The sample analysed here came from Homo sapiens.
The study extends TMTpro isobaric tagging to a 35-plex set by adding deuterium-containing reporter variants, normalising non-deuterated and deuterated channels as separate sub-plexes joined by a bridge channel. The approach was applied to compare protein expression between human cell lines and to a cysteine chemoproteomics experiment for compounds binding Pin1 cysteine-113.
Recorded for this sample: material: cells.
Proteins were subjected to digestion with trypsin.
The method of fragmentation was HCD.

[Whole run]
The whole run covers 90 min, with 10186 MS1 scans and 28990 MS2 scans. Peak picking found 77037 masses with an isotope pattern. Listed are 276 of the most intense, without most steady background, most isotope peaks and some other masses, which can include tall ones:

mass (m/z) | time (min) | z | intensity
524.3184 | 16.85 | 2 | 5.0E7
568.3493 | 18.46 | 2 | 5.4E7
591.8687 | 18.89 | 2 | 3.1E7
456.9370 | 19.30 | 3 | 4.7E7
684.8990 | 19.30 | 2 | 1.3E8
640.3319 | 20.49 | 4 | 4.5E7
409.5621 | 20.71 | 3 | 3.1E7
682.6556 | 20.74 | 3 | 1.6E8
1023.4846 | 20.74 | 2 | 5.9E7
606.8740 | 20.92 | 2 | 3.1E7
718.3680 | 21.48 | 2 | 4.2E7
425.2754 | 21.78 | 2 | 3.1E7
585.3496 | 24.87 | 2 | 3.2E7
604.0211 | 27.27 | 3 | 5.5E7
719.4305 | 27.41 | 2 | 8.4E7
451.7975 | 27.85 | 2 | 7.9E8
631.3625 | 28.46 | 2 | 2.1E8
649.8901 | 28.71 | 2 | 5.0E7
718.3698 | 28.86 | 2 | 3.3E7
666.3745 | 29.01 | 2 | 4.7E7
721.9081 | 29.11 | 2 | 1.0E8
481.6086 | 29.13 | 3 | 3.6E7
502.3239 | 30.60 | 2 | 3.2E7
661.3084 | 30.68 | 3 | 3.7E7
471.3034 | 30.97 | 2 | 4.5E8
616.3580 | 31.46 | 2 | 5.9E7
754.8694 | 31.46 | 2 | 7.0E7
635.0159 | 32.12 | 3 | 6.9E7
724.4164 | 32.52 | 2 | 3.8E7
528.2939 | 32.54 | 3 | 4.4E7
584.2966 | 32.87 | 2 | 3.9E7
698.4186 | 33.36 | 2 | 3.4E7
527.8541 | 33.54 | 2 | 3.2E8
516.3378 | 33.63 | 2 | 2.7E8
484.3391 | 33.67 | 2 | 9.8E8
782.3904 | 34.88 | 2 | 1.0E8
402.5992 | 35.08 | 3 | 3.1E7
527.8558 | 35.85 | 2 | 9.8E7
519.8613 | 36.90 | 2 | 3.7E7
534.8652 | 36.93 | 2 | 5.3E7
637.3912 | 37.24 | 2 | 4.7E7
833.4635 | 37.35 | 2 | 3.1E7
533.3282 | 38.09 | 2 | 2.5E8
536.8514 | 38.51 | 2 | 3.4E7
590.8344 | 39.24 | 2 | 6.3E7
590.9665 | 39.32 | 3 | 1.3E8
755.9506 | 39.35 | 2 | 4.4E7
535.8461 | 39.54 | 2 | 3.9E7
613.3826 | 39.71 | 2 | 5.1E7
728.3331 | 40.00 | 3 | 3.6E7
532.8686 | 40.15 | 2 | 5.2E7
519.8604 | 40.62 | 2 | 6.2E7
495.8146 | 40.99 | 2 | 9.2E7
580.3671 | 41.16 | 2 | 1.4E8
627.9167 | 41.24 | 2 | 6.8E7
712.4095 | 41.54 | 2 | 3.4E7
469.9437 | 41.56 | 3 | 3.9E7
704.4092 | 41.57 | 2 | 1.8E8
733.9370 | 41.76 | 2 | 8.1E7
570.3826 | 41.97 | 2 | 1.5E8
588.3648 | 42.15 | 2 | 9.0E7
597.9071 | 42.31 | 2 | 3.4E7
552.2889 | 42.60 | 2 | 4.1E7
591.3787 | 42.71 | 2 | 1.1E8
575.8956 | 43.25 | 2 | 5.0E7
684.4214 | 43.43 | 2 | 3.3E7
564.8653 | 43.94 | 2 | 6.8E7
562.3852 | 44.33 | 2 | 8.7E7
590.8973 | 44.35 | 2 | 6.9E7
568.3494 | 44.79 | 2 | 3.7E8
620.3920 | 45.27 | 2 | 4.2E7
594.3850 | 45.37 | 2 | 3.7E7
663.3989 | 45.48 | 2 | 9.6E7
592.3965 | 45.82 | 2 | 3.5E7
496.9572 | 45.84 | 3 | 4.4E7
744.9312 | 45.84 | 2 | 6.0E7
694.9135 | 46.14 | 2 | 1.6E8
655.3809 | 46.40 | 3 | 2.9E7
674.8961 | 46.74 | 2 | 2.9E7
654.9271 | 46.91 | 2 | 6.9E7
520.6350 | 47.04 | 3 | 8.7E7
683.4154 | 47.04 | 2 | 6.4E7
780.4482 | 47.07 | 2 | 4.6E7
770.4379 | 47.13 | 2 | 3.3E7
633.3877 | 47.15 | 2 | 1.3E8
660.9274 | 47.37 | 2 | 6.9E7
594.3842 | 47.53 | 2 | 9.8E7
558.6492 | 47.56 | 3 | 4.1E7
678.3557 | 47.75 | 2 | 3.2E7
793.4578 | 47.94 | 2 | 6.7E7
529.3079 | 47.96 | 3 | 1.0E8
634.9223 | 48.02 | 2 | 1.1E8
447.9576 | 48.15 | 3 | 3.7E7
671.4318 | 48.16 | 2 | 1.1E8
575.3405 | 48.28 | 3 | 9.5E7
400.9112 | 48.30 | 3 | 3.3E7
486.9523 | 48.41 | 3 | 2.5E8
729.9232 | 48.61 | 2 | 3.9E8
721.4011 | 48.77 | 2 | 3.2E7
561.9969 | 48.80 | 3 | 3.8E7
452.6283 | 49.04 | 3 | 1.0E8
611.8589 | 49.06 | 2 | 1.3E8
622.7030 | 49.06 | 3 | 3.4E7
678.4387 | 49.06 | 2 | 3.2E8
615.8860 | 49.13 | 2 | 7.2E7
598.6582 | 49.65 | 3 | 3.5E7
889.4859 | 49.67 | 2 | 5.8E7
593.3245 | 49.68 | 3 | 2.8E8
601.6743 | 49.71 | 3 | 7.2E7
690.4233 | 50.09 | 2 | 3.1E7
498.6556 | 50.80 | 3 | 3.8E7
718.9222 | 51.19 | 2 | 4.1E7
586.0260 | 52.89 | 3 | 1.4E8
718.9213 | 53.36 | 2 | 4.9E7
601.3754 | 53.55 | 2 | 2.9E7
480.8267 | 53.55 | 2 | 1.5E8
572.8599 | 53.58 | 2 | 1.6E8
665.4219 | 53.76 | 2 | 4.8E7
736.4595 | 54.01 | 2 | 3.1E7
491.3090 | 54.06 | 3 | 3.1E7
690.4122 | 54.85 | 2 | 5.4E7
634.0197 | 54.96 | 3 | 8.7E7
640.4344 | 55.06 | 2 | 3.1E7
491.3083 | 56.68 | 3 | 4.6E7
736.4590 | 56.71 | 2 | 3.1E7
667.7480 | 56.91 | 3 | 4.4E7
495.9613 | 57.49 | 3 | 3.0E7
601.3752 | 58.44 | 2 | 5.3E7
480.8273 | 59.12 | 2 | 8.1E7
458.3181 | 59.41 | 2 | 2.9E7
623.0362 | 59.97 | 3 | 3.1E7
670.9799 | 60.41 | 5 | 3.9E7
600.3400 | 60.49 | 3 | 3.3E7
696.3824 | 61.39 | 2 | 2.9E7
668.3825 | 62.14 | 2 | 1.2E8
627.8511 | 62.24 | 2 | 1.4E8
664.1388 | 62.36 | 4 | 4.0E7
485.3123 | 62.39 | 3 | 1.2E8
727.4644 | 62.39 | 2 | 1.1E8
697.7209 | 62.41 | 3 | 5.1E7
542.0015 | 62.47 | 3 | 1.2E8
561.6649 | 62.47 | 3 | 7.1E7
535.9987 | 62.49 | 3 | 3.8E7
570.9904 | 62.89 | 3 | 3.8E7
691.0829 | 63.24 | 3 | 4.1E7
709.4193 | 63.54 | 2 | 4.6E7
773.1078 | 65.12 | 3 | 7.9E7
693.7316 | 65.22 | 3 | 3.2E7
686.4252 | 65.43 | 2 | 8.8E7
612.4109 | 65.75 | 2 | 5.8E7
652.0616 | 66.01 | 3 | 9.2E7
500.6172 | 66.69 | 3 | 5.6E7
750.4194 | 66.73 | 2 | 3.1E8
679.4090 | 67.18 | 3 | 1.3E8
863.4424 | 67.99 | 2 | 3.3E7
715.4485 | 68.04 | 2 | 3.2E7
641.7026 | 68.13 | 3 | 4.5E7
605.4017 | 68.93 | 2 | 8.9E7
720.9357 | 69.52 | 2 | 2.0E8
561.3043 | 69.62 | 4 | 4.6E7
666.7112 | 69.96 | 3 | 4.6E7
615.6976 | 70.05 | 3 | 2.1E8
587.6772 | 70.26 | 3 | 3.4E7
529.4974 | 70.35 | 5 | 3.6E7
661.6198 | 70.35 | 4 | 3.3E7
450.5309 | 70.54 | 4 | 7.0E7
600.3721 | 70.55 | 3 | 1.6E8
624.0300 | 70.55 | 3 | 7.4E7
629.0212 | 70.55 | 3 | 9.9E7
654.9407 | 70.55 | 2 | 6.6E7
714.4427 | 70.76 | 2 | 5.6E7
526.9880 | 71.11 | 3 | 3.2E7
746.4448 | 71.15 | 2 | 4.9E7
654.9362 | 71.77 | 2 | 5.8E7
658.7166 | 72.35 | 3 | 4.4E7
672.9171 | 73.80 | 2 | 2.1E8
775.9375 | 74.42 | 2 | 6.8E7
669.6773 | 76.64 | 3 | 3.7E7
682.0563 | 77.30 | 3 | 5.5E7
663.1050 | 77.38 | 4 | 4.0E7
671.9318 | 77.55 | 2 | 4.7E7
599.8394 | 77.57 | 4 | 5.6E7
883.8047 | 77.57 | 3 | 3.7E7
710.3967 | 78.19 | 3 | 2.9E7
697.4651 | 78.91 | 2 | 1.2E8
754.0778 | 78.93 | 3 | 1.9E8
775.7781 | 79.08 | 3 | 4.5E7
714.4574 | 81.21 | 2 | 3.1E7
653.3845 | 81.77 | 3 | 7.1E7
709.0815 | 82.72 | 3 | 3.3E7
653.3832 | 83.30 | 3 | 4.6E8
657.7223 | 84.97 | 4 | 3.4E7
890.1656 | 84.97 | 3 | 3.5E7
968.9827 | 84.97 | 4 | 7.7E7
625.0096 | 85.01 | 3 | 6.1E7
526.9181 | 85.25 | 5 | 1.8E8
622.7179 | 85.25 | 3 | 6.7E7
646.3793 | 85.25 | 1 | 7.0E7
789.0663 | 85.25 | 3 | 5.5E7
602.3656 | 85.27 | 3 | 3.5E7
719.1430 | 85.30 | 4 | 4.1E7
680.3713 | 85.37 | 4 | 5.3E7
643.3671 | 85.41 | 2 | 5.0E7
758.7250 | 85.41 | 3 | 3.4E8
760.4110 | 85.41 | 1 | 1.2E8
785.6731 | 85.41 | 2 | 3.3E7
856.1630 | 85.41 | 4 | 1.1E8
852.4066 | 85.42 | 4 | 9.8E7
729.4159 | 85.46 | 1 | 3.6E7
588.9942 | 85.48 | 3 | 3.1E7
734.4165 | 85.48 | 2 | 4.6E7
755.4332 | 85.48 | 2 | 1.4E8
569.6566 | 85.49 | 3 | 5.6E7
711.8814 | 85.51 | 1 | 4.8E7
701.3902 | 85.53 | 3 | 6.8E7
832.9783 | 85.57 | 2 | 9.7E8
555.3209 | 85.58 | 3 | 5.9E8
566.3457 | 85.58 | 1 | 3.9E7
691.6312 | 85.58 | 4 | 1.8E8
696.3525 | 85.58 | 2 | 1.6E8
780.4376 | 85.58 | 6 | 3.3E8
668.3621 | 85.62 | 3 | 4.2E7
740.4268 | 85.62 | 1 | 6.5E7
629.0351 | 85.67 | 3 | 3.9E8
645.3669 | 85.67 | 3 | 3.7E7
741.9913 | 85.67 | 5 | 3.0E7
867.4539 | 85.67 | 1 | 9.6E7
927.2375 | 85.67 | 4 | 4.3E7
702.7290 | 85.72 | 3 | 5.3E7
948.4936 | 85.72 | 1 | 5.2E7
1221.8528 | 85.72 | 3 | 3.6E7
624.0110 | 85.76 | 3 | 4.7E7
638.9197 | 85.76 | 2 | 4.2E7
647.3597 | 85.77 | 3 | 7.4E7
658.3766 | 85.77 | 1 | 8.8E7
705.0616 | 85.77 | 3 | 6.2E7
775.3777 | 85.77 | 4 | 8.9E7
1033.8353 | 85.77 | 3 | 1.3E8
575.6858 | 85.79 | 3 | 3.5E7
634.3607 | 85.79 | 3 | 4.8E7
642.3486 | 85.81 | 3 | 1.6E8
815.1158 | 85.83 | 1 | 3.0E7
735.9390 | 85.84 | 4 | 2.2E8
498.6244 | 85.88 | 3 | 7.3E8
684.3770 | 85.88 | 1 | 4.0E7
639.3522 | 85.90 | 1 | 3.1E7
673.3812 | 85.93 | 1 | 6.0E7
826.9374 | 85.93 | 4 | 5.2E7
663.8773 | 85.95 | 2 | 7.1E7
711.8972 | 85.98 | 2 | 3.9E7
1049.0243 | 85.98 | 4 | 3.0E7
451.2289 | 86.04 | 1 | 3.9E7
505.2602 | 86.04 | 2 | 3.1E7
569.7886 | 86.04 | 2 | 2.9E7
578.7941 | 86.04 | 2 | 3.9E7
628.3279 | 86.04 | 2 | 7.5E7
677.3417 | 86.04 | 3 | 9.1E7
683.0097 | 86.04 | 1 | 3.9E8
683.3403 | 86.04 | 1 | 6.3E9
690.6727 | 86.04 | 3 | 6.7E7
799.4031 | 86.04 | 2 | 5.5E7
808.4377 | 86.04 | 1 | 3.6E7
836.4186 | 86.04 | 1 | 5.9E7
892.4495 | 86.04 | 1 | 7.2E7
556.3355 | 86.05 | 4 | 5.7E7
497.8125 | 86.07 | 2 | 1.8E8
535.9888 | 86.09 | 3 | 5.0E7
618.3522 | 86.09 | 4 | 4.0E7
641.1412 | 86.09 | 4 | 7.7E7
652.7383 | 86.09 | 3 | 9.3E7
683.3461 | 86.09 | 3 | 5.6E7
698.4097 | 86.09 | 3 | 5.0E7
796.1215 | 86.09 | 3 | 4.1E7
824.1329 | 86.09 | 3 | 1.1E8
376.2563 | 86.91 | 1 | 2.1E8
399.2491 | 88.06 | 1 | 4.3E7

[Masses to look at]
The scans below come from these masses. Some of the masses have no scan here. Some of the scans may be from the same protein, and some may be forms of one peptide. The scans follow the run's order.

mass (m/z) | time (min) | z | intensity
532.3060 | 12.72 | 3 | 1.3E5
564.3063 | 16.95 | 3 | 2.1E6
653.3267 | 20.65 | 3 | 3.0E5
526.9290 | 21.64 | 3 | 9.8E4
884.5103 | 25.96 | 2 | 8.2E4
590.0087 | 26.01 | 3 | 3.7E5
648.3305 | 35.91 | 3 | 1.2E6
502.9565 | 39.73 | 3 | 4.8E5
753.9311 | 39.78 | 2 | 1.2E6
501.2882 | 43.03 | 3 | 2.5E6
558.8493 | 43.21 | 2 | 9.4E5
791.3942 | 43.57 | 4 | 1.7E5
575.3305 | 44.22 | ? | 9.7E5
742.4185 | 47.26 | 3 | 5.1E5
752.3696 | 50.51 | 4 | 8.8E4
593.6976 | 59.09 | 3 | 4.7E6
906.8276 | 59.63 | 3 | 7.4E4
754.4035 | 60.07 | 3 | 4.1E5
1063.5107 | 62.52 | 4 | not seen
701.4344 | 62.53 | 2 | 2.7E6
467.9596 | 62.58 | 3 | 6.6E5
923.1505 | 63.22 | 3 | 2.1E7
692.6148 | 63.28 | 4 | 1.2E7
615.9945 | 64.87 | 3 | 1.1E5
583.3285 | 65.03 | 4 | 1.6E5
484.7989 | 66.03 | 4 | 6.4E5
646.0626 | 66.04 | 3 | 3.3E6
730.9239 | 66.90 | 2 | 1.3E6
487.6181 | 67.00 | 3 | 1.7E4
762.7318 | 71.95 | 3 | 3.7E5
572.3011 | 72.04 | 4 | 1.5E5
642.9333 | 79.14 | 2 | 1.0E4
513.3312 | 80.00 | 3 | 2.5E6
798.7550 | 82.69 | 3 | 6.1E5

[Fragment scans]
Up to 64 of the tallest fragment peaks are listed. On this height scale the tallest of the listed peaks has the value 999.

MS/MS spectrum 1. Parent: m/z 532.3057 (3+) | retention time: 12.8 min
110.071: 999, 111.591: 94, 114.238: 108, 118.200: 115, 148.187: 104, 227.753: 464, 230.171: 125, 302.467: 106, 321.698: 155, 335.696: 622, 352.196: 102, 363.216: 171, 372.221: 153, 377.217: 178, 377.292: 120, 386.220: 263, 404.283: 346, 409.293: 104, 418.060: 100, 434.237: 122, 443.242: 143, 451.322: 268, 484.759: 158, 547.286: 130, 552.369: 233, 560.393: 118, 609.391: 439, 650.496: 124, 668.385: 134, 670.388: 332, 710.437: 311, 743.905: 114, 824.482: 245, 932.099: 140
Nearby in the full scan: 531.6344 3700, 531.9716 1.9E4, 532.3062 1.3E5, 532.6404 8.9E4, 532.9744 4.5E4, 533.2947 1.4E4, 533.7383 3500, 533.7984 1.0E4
Explained peaks:
y1: 451.322
y2: 552.369
y3: 609.391
y4: 710.437
y5: 824.482
b1: 404.283
b3: 670.388
b3^2+: 335.696
b4^2+: 386.220
b5^2+: 443.242
b4-18^2+: 377.217
b5-18^2+: 434.237
b6-18^2+: 484.759
imm(H): 110.071
Match: [TMTpro]-VEHTNTGTK[TMTpro] - confident
Source protein: Glycogen phosphorylase, liver form (PYGL, P06737)

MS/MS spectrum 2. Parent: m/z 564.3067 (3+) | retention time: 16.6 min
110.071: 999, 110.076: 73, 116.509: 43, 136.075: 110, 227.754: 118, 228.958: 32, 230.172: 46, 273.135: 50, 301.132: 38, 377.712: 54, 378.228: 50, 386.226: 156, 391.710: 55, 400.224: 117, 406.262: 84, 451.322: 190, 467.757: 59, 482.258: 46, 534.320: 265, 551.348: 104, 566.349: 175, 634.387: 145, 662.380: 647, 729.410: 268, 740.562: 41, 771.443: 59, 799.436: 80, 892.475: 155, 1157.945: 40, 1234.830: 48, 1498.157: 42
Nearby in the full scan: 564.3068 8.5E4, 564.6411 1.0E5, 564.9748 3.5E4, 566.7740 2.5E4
Explained peaks:
y1: 451.322
y2: 566.349
y3: 729.410
y4: 892.475
b1: 406.262
b2: 534.320
b3: 662.380
b4: 799.436
b4^2+: 400.224
b4-17^2+: 391.710
a3: 634.387
a4: 771.443
int HY-28: 273.135
int HY: 301.132
imm(H): 110.071
imm(Y): 136.075
Match: [TMTpro]-TQQHYYDK[TMTpro] - confident
Source protein: Glycogen phosphorylase, liver form (PYGL, P06737)

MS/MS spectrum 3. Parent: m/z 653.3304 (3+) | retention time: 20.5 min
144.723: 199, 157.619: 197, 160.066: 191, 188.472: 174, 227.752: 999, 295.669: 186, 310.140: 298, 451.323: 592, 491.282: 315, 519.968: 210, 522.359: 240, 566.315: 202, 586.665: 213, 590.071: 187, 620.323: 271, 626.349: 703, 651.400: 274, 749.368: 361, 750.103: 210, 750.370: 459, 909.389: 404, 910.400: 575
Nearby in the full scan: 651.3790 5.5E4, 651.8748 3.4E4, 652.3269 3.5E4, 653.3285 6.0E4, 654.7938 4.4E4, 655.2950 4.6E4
Explained peaks:
y1: 451.323
y2: 522.359
y3: 651.400
b2: 491.282
b3: 620.323
b4: 749.368
b5: 909.389
Match: [TMTpro]-DAEEC[Carbamidomethyl]PETAEAK[TMTpro] - confident
Source protein: Serine/threonine-protein phosphatase 6 regulatory subunit 3 (PPP6R3, Q5H9R7)

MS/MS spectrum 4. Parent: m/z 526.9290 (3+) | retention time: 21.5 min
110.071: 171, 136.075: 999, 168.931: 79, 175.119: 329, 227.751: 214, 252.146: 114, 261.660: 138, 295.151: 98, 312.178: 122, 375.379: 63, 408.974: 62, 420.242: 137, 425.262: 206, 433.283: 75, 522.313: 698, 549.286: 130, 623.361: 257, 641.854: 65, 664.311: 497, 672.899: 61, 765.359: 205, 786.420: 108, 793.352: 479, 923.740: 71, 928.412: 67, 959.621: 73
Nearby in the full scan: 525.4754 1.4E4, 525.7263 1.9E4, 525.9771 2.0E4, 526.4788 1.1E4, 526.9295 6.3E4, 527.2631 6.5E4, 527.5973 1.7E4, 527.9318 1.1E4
Explained peaks:
y1: 175.119
y2: 312.178
y3: 425.262
y4: 522.313
y4^2+: 261.660
y5: 623.361
y6: 786.420
b1: 420.242
b2: 549.286
b3: 664.311
b4: 793.352
y2-17: 295.151
a4: 765.359
imm(H): 110.071
imm(Y): 136.075
Match: [TMTpro]-DEDEYTPLHR - confident
Source protein: Ankyrin repeat domain-containing protein 49 (ANKRD49, Q8WVL7)

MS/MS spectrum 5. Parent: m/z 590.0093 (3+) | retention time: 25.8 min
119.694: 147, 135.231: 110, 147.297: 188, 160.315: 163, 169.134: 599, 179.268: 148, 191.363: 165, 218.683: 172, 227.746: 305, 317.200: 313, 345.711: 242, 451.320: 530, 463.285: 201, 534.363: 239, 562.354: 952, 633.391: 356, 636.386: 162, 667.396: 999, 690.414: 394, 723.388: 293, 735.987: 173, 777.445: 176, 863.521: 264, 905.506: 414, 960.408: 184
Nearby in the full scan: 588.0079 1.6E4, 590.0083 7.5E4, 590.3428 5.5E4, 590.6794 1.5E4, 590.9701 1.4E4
Explained peaks:
y1: 451.320
y3: 667.396
y5: 863.521
b2: 463.285
b3: 562.354
b4: 633.391
b5: 690.414
b6: 777.445
b7: 905.506
a3: 534.363
Match: [TMTpro]-TGVAGSQPVSEK[TMTpro] - confident
Source protein: Vesicle transport protein USE1 (USE1, Q9NZ43)

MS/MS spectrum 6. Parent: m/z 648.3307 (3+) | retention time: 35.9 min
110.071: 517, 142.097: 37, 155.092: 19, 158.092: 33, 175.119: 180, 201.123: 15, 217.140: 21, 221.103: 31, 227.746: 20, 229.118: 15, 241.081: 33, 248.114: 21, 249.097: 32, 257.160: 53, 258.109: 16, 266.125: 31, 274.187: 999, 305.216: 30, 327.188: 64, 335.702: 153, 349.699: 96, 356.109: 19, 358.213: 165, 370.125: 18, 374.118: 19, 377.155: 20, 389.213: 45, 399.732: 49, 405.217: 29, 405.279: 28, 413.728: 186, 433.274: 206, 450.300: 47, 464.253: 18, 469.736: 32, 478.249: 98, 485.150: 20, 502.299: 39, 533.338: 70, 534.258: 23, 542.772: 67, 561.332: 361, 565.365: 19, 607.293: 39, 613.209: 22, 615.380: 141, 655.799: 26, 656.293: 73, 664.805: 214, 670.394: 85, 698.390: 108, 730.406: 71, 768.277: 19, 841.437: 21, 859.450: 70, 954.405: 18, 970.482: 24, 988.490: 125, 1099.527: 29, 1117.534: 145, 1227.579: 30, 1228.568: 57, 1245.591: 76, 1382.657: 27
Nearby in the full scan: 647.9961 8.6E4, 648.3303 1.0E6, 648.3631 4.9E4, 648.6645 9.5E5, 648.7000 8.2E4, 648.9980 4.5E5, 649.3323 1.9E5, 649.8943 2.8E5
Explained peaks:
y1: 175.119
y2: 274.187
y3: 389.213
y4: 502.299
y5: 615.380
y6: 730.406
y7: 859.450
y8: 988.490
y9: 1117.534
y10: 1245.591
y11: 1382.657
b1: 433.274
b2: 561.332
b3: 698.390
b3^2+: 349.699
b4^2+: 413.728
b5^2+: 478.249
b6^2+: 542.772
b7^2+: 607.293
b8^2+: 664.805
y1-17: 158.092
y2-17: 257.160
y7-18: 841.437
y8-18: 970.482
y9-18: 1099.527
y10-18: 1227.579
y10-17: 1228.568
b4-17^2+: 405.217
b5-17^2+: 469.736
b6-17^2+: 534.258
b8-18^2+: 655.799
b8-17^2+: 656.293
a1: 405.279
a2: 533.338
a3: 670.394
int DI-28: 201.123
int DI: 229.118
int QE: 258.109
int QH: 266.125
int EED-18: 356.109
int EED: 374.118
imm(H): 110.071
intact tag: 305.216
Match: [TMTpro]-QQHQEEEDILDVR - confident
Source protein: G patch domain-containing protein 4 (GPATCH4, Q5T3I0)

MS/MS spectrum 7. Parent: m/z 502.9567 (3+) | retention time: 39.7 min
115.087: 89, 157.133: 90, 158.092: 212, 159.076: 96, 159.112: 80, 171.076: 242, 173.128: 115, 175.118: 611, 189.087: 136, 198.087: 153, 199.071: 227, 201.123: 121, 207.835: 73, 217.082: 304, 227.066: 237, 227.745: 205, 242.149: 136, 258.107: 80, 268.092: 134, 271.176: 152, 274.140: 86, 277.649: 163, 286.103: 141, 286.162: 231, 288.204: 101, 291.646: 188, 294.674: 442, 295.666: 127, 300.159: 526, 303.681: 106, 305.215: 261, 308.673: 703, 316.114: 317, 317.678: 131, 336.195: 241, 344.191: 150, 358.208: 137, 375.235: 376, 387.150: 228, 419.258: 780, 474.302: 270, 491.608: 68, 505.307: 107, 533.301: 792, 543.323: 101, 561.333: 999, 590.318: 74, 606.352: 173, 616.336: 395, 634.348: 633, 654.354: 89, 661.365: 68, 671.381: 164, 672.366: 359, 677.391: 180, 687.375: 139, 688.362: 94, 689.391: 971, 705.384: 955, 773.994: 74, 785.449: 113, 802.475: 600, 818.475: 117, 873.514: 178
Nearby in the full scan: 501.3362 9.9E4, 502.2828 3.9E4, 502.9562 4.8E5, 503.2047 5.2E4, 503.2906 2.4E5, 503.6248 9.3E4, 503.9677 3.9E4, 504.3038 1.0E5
Explained peaks:
y1: 175.118
y2: 288.204
y3: 375.235
y4: 474.302
y5: 561.333
y6: 689.391
y7: 802.475
y8: 873.514
b1: 419.258
b2: 533.301
b3: 634.348
b4: 705.384
b5: 818.475
y1-17: 158.092
y2-17: 271.176
y3-17: 358.208
y5-18: 543.323
y6-18: 671.381
y6-17: 672.366
y6-18^2+: 336.195
y7-17: 785.449
b3-18: 616.336
b4-18: 687.375
b4-17: 688.362
a2: 505.307
a3: 606.352
a4: 677.391
int SL-28: 173.128
int SL: 201.123
int LQ: 242.149
int SVS: 274.140
intact tag: 305.215
Match: [TMTpro]-NNTALQSVSLR - confident
Source protein: Rho guanine nucleotide exchange factor 2 (ARHGEF2, Q92974)

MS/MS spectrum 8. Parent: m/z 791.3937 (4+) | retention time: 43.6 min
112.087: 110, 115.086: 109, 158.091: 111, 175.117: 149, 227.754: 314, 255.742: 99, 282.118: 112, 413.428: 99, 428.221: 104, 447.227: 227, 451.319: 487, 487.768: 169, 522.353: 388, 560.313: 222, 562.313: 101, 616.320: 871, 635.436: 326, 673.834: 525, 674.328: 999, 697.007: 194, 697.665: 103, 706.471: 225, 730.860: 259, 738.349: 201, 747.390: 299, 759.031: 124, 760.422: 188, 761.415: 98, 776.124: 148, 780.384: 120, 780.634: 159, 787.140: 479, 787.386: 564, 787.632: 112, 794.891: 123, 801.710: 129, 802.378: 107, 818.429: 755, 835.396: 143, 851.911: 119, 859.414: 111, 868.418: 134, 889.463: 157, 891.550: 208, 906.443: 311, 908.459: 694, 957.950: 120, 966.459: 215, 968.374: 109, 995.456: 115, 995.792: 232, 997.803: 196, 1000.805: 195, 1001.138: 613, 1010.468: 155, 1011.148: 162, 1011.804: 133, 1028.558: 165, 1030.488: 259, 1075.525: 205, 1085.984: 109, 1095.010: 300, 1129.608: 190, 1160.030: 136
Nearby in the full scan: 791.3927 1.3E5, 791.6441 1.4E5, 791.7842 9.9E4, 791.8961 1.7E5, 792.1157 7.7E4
Explained peaks:
y1: 175.117
y5: 447.227
y6: 560.313
y8: 760.422
y9: 889.463
y11: 1075.525
y12^2+: 616.320
y13^2+: 673.834
y14^2+: 738.349
y15^2+: 794.891
y16^2+: 851.911
y17^2+: 908.459
y19^2+: 1030.488
y20^2+: 1095.010
b5^2+: 487.768
b8^2+: 674.328
b9^2+: 730.860
b13^2+: 966.459
b17^3+: 801.710
b18^3+: 835.396
b19^3+: 868.418
y1-17: 158.091
y20-18^2+: 1085.984
b13-17^2+: 957.950
precursor-17^4+: 787.140
imm(R-17): 112.087
precursor-17^4+ isotope: 787.386
precursor-17^4+ 2nd isotope: 787.632
Match: [TMTpro]-RQQQEEEDLNLEDRGEETVLGGGTR - confident
Source protein: G patch domain-containing protein 4 (GPATCH4, Q5T3I0)

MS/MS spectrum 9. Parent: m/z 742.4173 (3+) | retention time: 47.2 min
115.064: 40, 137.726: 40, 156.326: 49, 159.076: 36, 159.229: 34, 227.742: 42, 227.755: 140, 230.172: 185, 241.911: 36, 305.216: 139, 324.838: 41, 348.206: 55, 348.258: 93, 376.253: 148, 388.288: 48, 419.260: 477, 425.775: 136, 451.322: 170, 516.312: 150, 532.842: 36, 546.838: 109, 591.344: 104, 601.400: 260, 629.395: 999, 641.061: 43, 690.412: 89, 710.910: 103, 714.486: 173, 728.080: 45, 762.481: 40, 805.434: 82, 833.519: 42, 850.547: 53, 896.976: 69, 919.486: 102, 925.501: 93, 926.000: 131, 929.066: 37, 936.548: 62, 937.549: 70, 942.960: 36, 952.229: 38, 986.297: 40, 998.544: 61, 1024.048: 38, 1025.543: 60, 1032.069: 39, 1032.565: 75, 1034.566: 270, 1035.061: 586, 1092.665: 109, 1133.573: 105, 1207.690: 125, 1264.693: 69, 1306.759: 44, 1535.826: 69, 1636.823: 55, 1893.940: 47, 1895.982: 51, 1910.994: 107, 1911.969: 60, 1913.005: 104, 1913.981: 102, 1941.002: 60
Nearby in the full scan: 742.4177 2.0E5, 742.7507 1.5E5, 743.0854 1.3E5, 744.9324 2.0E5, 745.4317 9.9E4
Explained peaks:
y1: 451.322
y5: 850.547
y5^2+: 425.775
y7: 1092.665
y7^2+: 546.838
y8: 1207.690
y9: 1306.759
y10^2+: 710.910
y11: 1535.826
y14^2+: 896.976
y15^2+: 925.501
b1: 376.253
b4: 591.344
b5: 690.412
b6: 805.434
b7: 919.486
b9: 1133.573
y4-17: 762.481
y5-17: 833.519
b3-18: 516.312
a1: 348.258
intact tag: 305.216
y15^2+ isotope: 926.000
Match: [TMTpro]-AGTGVDNVDLEAATRK[TMTpro] - confident
Source protein: D-3-phosphoglycerate dehydrogenase (PHGDH, O43175)

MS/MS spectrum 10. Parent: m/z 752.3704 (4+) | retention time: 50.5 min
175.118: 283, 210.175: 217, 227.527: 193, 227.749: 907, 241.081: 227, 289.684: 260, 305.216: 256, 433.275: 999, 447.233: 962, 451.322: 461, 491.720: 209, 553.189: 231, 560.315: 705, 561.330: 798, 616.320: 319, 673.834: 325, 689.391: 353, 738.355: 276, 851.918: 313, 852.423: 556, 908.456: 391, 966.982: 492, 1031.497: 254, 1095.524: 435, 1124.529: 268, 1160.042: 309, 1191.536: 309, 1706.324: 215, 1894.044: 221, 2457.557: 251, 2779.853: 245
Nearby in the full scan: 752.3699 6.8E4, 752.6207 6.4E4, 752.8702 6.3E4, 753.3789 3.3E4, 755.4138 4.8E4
Relative to scan 8, the neutral mass is about 156.09 Da lighter. Shared peaks include scan 8's y1, y5, y6, y12^2+, y13^2+, y14^2+, y16^2+ and y17^2+.
Explained peaks:
y1: 175.118
y5: 447.233
y6: 560.315
y12^2+: 616.320
y13^2+: 673.834
y14^2+: 738.355
y16^2+: 851.918
y17^2+: 908.456
b1: 433.275
b2: 561.330
b3: 689.391
b7: 1191.536
y16^2+ isotope: 852.423
Match: [TMTpro]-QQQEEEDLNLEDRGEETVLGGGTR - probable
Source protein: G patch domain-containing protein 4 (GPATCH4, Q5T3I0)

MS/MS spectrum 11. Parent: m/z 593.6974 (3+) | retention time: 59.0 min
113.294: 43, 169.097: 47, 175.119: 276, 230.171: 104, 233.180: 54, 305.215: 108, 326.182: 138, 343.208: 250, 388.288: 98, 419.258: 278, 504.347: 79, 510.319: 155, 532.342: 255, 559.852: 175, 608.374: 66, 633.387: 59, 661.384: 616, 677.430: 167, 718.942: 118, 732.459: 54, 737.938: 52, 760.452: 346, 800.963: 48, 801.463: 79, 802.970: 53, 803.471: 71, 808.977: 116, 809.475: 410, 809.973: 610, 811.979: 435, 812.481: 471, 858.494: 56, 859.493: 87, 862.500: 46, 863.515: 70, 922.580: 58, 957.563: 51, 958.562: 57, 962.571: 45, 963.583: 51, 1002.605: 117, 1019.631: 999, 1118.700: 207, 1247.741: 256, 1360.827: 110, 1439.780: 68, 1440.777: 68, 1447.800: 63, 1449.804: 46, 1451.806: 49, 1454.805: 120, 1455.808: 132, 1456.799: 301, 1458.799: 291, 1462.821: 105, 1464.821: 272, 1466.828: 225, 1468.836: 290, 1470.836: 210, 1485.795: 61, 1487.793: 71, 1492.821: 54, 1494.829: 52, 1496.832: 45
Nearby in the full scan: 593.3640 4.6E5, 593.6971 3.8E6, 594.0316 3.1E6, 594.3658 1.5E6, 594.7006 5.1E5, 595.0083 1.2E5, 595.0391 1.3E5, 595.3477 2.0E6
Explained peaks:
y1: 175.119
y3: 343.208
y5: 922.580
y6: 1019.631
y6^2+: 510.319
y7: 1118.700
y7^2+: 559.852
y8: 1247.741
y9: 1360.827
b1: 419.258
b2: 532.342
b3: 661.384
b4: 760.452
b7^2+: 718.942
y3-17: 326.182
y6-17: 1002.605
a2: 504.347
a3: 633.387
a4: 732.459
int PA: 169.097
int PFK[TMTpro]: 677.430
intact tag: 305.215
Match: [TMTpro]-NIEVPFK[TMTpro]PAR - confident
Source protein: Cytoplasmic aconitate hydratase (ACO1, P21399)

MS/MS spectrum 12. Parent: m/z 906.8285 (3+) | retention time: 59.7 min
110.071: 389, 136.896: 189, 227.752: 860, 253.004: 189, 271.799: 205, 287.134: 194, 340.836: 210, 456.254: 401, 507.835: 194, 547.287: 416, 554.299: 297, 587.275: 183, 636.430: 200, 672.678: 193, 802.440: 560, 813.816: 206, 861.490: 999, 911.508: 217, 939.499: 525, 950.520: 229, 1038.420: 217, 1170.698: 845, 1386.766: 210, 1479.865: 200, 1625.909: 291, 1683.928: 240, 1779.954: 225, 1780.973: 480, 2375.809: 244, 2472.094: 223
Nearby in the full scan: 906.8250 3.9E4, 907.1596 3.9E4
Explained peaks:
y5: 554.299
y8: 861.490
y11: 1170.698
y13: 1386.766
y16: 1625.909
y18: 1779.954
b7: 802.440
b8: 939.499
b10^2+: 547.287
y19-17^2+: 950.520
int SAAG: 287.134
imm(H): 110.071
Match: [TMTpro]-GPSAAGGHPGPAASEPVLPPLPGPQR - probable
Source protein: PIDD1 alternative open reading frame protein (PIDD1, C0HMD6)

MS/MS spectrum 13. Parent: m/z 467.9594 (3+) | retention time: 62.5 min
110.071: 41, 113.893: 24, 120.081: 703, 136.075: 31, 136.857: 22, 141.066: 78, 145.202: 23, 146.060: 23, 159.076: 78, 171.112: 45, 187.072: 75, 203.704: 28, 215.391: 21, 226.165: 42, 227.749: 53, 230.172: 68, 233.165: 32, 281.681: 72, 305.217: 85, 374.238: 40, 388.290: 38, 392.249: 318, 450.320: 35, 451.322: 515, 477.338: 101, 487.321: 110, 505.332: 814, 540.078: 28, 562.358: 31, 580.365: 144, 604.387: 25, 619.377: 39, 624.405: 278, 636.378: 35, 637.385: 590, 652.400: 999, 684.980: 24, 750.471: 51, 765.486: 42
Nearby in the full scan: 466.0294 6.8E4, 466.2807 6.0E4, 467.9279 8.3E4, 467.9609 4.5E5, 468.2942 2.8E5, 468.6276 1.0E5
Explained peaks:
y1: 451.322
y1^2+: 226.165
y2: 580.365
y3: 637.385
y4: 750.471
b1: 392.249
b2: 505.332
b3: 652.400
b4: 765.486
y2-18: 562.358
y2-18^2+: 281.681
y3-18: 619.377
b2-18: 487.321
a2: 477.338
a3: 624.405
int GE-28: 159.076
int IG: 171.112
int GE: 187.072
imm(F): 120.081
intact tag: 305.217
Match: [TMTpro]-SLFIGEK[TMTpro] - confident
Source protein: RNA-binding protein 34 (RBM34, P42696)

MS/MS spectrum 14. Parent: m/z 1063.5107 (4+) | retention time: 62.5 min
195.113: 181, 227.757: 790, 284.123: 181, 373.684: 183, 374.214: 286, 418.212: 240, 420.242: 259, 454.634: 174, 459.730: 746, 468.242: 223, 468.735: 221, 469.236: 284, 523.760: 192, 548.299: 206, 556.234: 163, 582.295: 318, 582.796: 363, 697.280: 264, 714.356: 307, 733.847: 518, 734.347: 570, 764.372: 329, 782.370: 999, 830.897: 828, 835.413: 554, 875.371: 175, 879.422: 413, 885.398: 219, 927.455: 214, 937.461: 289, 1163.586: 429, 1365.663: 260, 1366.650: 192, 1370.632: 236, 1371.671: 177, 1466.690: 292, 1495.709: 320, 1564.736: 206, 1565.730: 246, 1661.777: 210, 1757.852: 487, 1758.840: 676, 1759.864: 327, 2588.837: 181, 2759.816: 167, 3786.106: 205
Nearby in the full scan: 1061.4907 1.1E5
Explained peaks:
y4: 374.214
y7: 714.356
y10: 927.455
y15: 1466.690
y15^2+: 733.847
y16^2+: 782.370
y17^2+: 830.897
y18: 1757.852
y18^2+: 879.422
b1: 420.242
b2: 548.299
b4: 764.372
b5: 835.413
b8: 1163.586
b10: 1365.663
int PP: 195.113
int EPG: 284.123
y15^2+ isotope: 734.347
Match: [TMTpro]-DQSEATQVMAEPGEGGSETVALPPPPPSEEGGVPQDAAGR isolated at M+2 - probable
Source protein: Testis-specific Y-encoded-like protein 1 (TSPYL1, Q9H0U9)

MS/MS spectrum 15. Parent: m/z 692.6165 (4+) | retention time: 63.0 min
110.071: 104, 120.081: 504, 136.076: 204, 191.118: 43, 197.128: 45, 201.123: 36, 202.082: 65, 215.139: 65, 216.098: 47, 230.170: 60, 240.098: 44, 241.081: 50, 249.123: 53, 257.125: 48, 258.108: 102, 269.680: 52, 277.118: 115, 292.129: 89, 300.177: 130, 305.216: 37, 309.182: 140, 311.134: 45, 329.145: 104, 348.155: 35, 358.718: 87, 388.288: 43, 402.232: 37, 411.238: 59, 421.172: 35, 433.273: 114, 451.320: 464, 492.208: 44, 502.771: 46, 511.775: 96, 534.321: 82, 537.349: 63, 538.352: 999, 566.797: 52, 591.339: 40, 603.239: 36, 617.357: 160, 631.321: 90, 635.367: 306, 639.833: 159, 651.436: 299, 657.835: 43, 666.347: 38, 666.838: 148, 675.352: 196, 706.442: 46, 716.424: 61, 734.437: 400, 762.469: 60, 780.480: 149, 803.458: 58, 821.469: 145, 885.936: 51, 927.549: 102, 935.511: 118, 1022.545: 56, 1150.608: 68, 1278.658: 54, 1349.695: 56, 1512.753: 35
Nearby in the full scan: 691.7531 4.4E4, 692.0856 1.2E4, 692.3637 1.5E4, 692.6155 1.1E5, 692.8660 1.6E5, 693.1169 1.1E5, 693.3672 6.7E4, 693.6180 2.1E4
Explained peaks:
y1: 451.320
y2: 538.352
y2^2+: 269.680
y3: 651.436
y4: 780.480
y5: 927.549
b1: 433.273
b2: 534.321
b3: 635.367
b4: 734.437
b5: 821.469
b6: 935.511
b7: 1022.545
b8: 1150.608
b9: 1278.658
b10: 1349.695
b11: 1512.753
y4-18: 762.469
b3-18: 617.357
b4-18: 716.424
b5-18: 803.458
a4: 706.442
int TV: 201.123
int SN: 202.082
int SQ: 216.098
int QE-18: 240.098
int FE-28: 249.123
int QQ: 257.125
int QE: 258.108
int FE: 277.118
int YQ: 292.129
int QEA-18: 311.134
int QEA: 329.145
int EAF: 348.155
int YQE: 421.172
int AYQE: 492.208
imm(F): 120.081
imm(Y): 136.076
intact tag: 305.216
Match: [TMTpro]-QTTVSNSQQAYQEAFEISK[TMTpro] - confident
Source protein: 14-3-3 protein beta/alpha (YWHAB, P31946)

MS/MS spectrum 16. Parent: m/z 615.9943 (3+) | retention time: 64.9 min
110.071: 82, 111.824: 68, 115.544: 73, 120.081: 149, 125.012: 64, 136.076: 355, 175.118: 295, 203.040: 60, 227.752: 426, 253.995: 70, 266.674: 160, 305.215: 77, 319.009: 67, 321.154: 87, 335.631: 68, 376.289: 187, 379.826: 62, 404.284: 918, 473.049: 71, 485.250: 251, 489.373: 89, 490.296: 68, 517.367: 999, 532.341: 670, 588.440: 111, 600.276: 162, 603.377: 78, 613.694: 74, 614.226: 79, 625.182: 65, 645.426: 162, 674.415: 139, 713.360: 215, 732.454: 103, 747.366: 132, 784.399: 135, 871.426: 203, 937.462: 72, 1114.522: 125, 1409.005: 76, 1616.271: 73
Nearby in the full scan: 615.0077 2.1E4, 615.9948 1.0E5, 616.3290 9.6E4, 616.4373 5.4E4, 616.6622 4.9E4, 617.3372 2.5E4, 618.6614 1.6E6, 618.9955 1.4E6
Explained peaks:
y1: 175.118
y3: 485.250
y4: 600.276
y5: 713.360
y6: 784.399
y7: 871.426
y9: 1114.522
b1: 404.284
b2: 532.341
b3: 645.426
b4: 732.454
y2-17: 321.154
a1: 376.289
imm(F): 120.081
imm(Y): 136.076
intact tag: 305.215
Match: [TMTpro]-VQISNESAIDFYR - confident
Source protein: N-alpha-acetyltransferase 50 (NAA50, Q9GZZ1)

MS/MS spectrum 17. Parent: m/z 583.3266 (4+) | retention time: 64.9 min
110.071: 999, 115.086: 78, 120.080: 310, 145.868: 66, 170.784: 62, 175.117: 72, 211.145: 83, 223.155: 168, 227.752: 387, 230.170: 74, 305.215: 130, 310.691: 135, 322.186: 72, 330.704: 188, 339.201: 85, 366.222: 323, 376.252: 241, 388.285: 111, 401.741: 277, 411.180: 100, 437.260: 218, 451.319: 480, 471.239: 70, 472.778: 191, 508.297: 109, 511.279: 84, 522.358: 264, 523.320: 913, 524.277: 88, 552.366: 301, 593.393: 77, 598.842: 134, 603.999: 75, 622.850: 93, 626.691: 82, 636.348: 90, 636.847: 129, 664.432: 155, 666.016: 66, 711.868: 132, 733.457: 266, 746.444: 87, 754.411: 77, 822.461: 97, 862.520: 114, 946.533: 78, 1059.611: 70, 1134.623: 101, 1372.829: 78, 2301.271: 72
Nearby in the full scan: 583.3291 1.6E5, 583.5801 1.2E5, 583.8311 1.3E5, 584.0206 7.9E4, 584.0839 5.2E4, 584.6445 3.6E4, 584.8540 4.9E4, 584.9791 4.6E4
Explained peaks:
y1: 451.319
y2: 552.366
y4: 746.444
y6: 946.533
y7: 1059.611
y8^2+: 598.842
y9^3+: 437.260
b1: 376.252
b2: 523.320
b4: 733.457
b7: 1134.623
b8^2+: 636.348
int PL: 211.145
int HIA: 322.186
int PLQ: 339.201
int C[Carbamidomethyl]IH: 411.180
imm(H): 110.071
imm(F): 120.080
intact tag: 305.215
b8^2+ isotope: 636.847
Match: [TMTpro]-AFPLQC[Carbamidomethyl]IHIAEGHTK[TMTpro] - confident
Source protein: Kinesin-like protein KIF21A (KIF21A, Q7Z4S6)

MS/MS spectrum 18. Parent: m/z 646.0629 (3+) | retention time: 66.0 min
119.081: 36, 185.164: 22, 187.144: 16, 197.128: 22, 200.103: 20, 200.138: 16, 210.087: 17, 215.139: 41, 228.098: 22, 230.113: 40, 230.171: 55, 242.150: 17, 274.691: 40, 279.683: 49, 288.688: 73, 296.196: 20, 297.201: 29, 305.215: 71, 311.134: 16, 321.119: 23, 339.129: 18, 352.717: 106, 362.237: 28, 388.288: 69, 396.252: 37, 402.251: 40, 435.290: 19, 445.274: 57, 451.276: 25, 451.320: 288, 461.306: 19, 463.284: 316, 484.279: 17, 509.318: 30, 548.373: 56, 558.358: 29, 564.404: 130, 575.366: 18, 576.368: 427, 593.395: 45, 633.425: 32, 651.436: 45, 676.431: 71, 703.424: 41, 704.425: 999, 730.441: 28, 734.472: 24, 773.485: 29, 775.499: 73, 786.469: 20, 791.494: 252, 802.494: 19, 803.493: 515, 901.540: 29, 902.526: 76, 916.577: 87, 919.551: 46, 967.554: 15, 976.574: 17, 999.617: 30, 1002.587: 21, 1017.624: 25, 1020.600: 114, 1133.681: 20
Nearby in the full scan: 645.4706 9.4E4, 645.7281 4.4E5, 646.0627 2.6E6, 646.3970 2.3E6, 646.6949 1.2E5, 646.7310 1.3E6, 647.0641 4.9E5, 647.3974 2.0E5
Explained peaks:
y1: 451.320
y2: 564.404
y3: 651.436
y4: 734.472
y5: 791.494
y5^2+: 396.252
y6: 919.551
y7: 1020.600
y8: 1133.681
b1: 362.237
b2: 463.284
b3: 576.368
b4: 704.425
b5: 803.493
b6: 916.577
b7: 1017.624
y3-18: 633.425
y5-18: 773.485
y6-18: 901.540
y6-17: 902.526
y6-18^2+: 451.276
y7-18: 1002.587
b2-18: 445.274
b3-18: 558.358
b5-17: 786.469
b7-18: 999.617
a2: 435.290
a3: 548.373
a4: 676.431
a5: 775.499
int TI-28: 187.144
int TI-18: 197.128
int GT[Dehydrated]S-18: 210.087
int TI: 215.139
int GT[Dehydrated]S: 228.098
int TQ: 230.113
int IQ: 242.150
intact tag: 305.215
Match: [TMTpro]-GTIQVITQGT[Dehydrated]SLK[TMTpro] - probable
Source protein: D-3-phosphoglycerate dehydrogenase (PHGDH, O43175)

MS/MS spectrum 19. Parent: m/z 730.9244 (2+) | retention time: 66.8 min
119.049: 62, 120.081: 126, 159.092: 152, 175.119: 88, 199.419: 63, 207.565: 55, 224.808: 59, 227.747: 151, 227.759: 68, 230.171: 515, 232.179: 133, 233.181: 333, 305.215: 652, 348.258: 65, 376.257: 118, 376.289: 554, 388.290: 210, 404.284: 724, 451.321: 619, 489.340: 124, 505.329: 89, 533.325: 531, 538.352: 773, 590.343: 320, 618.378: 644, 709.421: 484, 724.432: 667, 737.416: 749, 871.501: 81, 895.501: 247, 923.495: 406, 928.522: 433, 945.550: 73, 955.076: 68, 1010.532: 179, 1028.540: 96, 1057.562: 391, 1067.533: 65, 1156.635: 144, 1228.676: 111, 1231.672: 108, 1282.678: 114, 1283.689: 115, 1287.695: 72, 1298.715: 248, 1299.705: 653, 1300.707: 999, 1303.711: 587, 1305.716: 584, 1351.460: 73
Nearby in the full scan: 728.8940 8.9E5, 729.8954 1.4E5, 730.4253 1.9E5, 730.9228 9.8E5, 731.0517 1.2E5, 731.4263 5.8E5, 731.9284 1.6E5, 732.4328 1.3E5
Explained peaks:
y1: 451.321
y2: 538.352
y3: 724.432
y4: 871.501
y5: 928.522
y6: 1057.562
b1: 404.284
b2: 533.325
b3: 590.343
b4: 737.416
b5: 923.495
b6: 1010.532
a1: 376.289
a2: 505.329
a4: 709.421
a5: 895.501
imm(F): 120.081
imm(W): 159.092
intact tag: 305.215
Match: [TMTpro]-VEGFWSK[TMTpro] - confident
Source protein: Activity-dependent neuroprotector homeobox protein (ADNP, Q9H2P0)

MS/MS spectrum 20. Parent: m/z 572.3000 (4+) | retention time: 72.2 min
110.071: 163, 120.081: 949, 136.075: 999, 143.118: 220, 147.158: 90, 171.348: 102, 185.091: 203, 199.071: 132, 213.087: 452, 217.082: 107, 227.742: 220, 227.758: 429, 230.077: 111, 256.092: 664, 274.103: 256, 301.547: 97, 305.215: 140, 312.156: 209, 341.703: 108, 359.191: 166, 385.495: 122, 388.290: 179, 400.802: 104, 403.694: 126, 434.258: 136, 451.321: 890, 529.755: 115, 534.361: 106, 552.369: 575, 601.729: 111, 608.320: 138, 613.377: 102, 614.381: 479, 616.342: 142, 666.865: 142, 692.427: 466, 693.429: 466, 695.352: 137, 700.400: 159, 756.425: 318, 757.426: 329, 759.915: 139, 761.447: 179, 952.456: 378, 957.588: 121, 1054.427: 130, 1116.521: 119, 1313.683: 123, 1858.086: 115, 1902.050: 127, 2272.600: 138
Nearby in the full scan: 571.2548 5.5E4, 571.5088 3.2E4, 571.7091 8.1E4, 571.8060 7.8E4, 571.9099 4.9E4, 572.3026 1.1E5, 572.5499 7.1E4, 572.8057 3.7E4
Explained peaks:
y1: 451.321
y2: 614.381
y3: 761.447
b1: 434.258
b3: 608.320
b4: 695.352
b6: 952.456
int VPD: 312.156
imm(F): 120.081
imm(Y): 136.075
intact tag: 305.215
Match: [TMTpro]-ESSSEQYVPDVFYK[TMTpro] - confident
Source protein: Nuclear protein localization protein 4 homolog (NPLOC4, Q8TAT6)

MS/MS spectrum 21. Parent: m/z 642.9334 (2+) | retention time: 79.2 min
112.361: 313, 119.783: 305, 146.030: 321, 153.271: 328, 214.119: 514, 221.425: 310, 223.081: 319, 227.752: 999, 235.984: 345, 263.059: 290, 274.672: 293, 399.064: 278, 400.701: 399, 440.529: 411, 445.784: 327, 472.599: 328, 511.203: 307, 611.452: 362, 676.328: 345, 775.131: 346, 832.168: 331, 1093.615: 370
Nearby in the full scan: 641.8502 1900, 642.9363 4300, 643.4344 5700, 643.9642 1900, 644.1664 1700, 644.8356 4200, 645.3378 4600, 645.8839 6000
Explained peaks: -
Match: unknown

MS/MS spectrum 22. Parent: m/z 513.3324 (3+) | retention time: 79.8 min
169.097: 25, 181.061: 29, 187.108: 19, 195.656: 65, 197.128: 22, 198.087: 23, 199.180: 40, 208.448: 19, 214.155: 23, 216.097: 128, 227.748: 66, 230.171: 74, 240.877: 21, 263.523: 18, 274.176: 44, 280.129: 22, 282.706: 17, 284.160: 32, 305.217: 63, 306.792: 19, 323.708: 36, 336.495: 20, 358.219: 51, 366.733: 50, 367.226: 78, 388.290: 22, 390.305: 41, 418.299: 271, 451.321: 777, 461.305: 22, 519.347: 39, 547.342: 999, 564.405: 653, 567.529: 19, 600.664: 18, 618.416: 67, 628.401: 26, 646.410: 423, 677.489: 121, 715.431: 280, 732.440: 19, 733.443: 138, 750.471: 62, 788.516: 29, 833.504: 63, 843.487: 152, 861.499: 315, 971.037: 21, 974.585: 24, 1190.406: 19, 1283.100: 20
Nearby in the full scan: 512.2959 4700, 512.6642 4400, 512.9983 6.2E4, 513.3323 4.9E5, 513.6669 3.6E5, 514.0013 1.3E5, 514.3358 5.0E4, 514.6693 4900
Explained peaks:
y1: 451.321
y2: 564.405
y2^2+: 282.706
y3: 677.489
b1: 418.299
b2: 547.342
b3: 646.410
b4: 733.443
b5: 861.499
b6: 974.585
y4-17: 788.516
b3-18: 628.401
b4-18: 715.431
b5-18: 843.487
a1: 390.305
a2: 519.347
a3: 618.416
a5: 833.504
int VS-18: 169.097
int VS: 187.108
int SQ-18: 198.087
int SQ: 216.097
intact tag: 305.217
Match: [TMTpro]-IEVSQLLK[TMTpro] - likely; [TMTpro]-LEVSQILK[TMTpro] - unlikely
I/L variants: identical fragment masses.
Source protein: Leukocyte surface antigen CD47 (CD47, Q08722) (or a close relative)

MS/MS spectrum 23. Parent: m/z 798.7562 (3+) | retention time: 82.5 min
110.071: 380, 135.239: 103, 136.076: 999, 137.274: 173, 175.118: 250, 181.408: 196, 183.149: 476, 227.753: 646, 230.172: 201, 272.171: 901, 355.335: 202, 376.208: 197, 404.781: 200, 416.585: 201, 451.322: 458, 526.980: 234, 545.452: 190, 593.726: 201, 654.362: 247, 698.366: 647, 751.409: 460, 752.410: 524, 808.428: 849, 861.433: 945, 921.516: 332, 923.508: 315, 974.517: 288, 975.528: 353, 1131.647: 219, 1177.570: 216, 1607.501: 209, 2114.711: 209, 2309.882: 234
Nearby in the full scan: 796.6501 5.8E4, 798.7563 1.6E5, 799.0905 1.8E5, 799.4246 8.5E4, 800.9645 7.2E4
Explained peaks:
y1: 175.118
y2: 272.171
y6: 654.362
y7: 751.409
y7^2+: 376.208
y8: 808.428
y9: 921.516
y11: 1131.647
b3: 698.366
b4: 861.433
b5: 974.517
imm(Y): 136.076
b5 isotope: 975.528
Match: [TMTpro]-ETYYLSDSPLLGPPVGEPR - confident
Source protein: G2 and S phase-expressed protein 1 (GTSE1, Q9NYZ3)

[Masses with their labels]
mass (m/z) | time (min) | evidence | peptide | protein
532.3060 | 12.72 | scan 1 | [TMTpro]-VEHTNTGTK[TMTpro] | PYGL
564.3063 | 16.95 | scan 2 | [TMTpro]-TQQHYYDK[TMTpro] | PYGL
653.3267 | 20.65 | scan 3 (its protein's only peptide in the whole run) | [TMTpro]-DAEEC[Carbamidomethyl]PETAEAK[TMTpro] | PPP6R3 (rests on one peptide)
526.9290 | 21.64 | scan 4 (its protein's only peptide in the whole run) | [TMTpro]-DEDEYTPLHR | ANKRD49 (rests on one peptide)
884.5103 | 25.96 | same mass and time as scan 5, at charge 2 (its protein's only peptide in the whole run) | [TMTpro]-TGVAGSQPVSEK[TMTpro] | USE1 (rests on one peptide)
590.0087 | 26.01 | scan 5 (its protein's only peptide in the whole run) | [TMTpro]-TGVAGSQPVSEK[TMTpro] | USE1 (rests on one peptide)
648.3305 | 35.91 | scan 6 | [TMTpro]-QQHQEEEDILDVR | GPATCH4
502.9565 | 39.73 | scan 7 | [TMTpro]-NNTALQSVSLR | ARHGEF2
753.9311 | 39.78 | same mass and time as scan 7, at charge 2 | [TMTpro]-NNTALQSVSLR | ARHGEF2
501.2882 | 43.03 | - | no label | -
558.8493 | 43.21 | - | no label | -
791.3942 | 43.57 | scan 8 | [TMTpro]-RQQQEEEDLNLEDRGEETVLGGGTR | GPATCH4
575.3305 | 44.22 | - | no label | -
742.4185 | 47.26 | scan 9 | [TMTpro]-AGTGVDNVDLEAATRK[TMTpro] | PHGDH
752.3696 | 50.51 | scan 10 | [TMTpro]-QQQEEEDLNLEDRGEETVLGGGTR | GPATCH4
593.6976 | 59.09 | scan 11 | [TMTpro]-NIEVPFK[TMTpro]PAR | ACO1
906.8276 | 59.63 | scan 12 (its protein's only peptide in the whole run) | [TMTpro]-GPSAAGGHPGPAASEPVLPPLPGPQR | PIDD1 (rests on one peptide)
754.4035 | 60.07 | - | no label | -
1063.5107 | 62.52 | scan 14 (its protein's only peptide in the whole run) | [TMTpro]-DQSEATQVMAEPGEGGSETVALPPPPPSEEGGVPQDAAGR isolated at M+2 | TSPYL1 (rests on one peptide)
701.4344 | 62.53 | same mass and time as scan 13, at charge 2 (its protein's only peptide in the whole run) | [TMTpro]-SLFIGEK[TMTpro] | RBM34 (rests on one peptide)
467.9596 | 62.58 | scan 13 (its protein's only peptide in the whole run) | [TMTpro]-SLFIGEK[TMTpro] | RBM34 (rests on one peptide)
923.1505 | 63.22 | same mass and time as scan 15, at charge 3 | [TMTpro]-QTTVSNSQQAYQEAFEISK[TMTpro] | YWHAB
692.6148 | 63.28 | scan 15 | [TMTpro]-QTTVSNSQQAYQEAFEISK[TMTpro] | YWHAB
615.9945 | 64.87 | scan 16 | [TMTpro]-VQISNESAIDFYR | NAA50
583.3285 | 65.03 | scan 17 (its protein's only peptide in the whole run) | [TMTpro]-AFPLQC[Carbamidomethyl]IHIAEGHTK[TMTpro] | KIF21A (rests on one peptide)
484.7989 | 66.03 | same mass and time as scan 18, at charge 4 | [TMTpro]-GTIQVITQGT[Dehydrated]SLK[TMTpro] | PHGDH
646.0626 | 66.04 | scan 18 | [TMTpro]-GTIQVITQGT[Dehydrated]SLK[TMTpro] | PHGDH
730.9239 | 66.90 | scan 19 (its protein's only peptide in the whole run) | [TMTpro]-VEGFWSK[TMTpro] | ADNP (rests on one peptide)
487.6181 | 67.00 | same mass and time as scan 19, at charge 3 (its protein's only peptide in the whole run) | [TMTpro]-VEGFWSK[TMTpro] | ADNP (rests on one peptide)
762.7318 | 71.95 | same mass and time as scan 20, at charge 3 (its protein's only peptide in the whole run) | [TMTpro]-ESSSEQYVPDVFYK[TMTpro] | NPLOC4 (rests on one peptide)
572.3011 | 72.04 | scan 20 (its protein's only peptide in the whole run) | [TMTpro]-ESSSEQYVPDVFYK[TMTpro] | NPLOC4 (rests on one peptide)
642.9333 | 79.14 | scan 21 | no label | -
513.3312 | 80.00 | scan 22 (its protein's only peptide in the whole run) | [TMTpro]-IEVSQLLK[TMTpro] (I or L uncertain) | CD47 (or a close relative) (rests on one peptide)
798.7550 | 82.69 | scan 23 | [TMTpro]-ETYYLSDSPLLGPPVGEPR | GTSE1

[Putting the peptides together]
- Scans 1 and 2: 2 peptides of Glycogen phosphorylase, liver form (PYGL, P06737). These scans cover residues 71-78 and 207-215 of its 847 residues.
- Scans 6, 8 and 10: 3 peptides of G patch domain-containing protein 4 (GPATCH4, Q5T3I0). These scans cover residues 339-363 and 383-395 of its 446 residues.
- Scans 9 and 18: 2 peptides of D-3-phosphoglycerate dehydrogenase (PHGDH, O43175). These scans cover residues 76-91 and 352-364 of its 533 residues.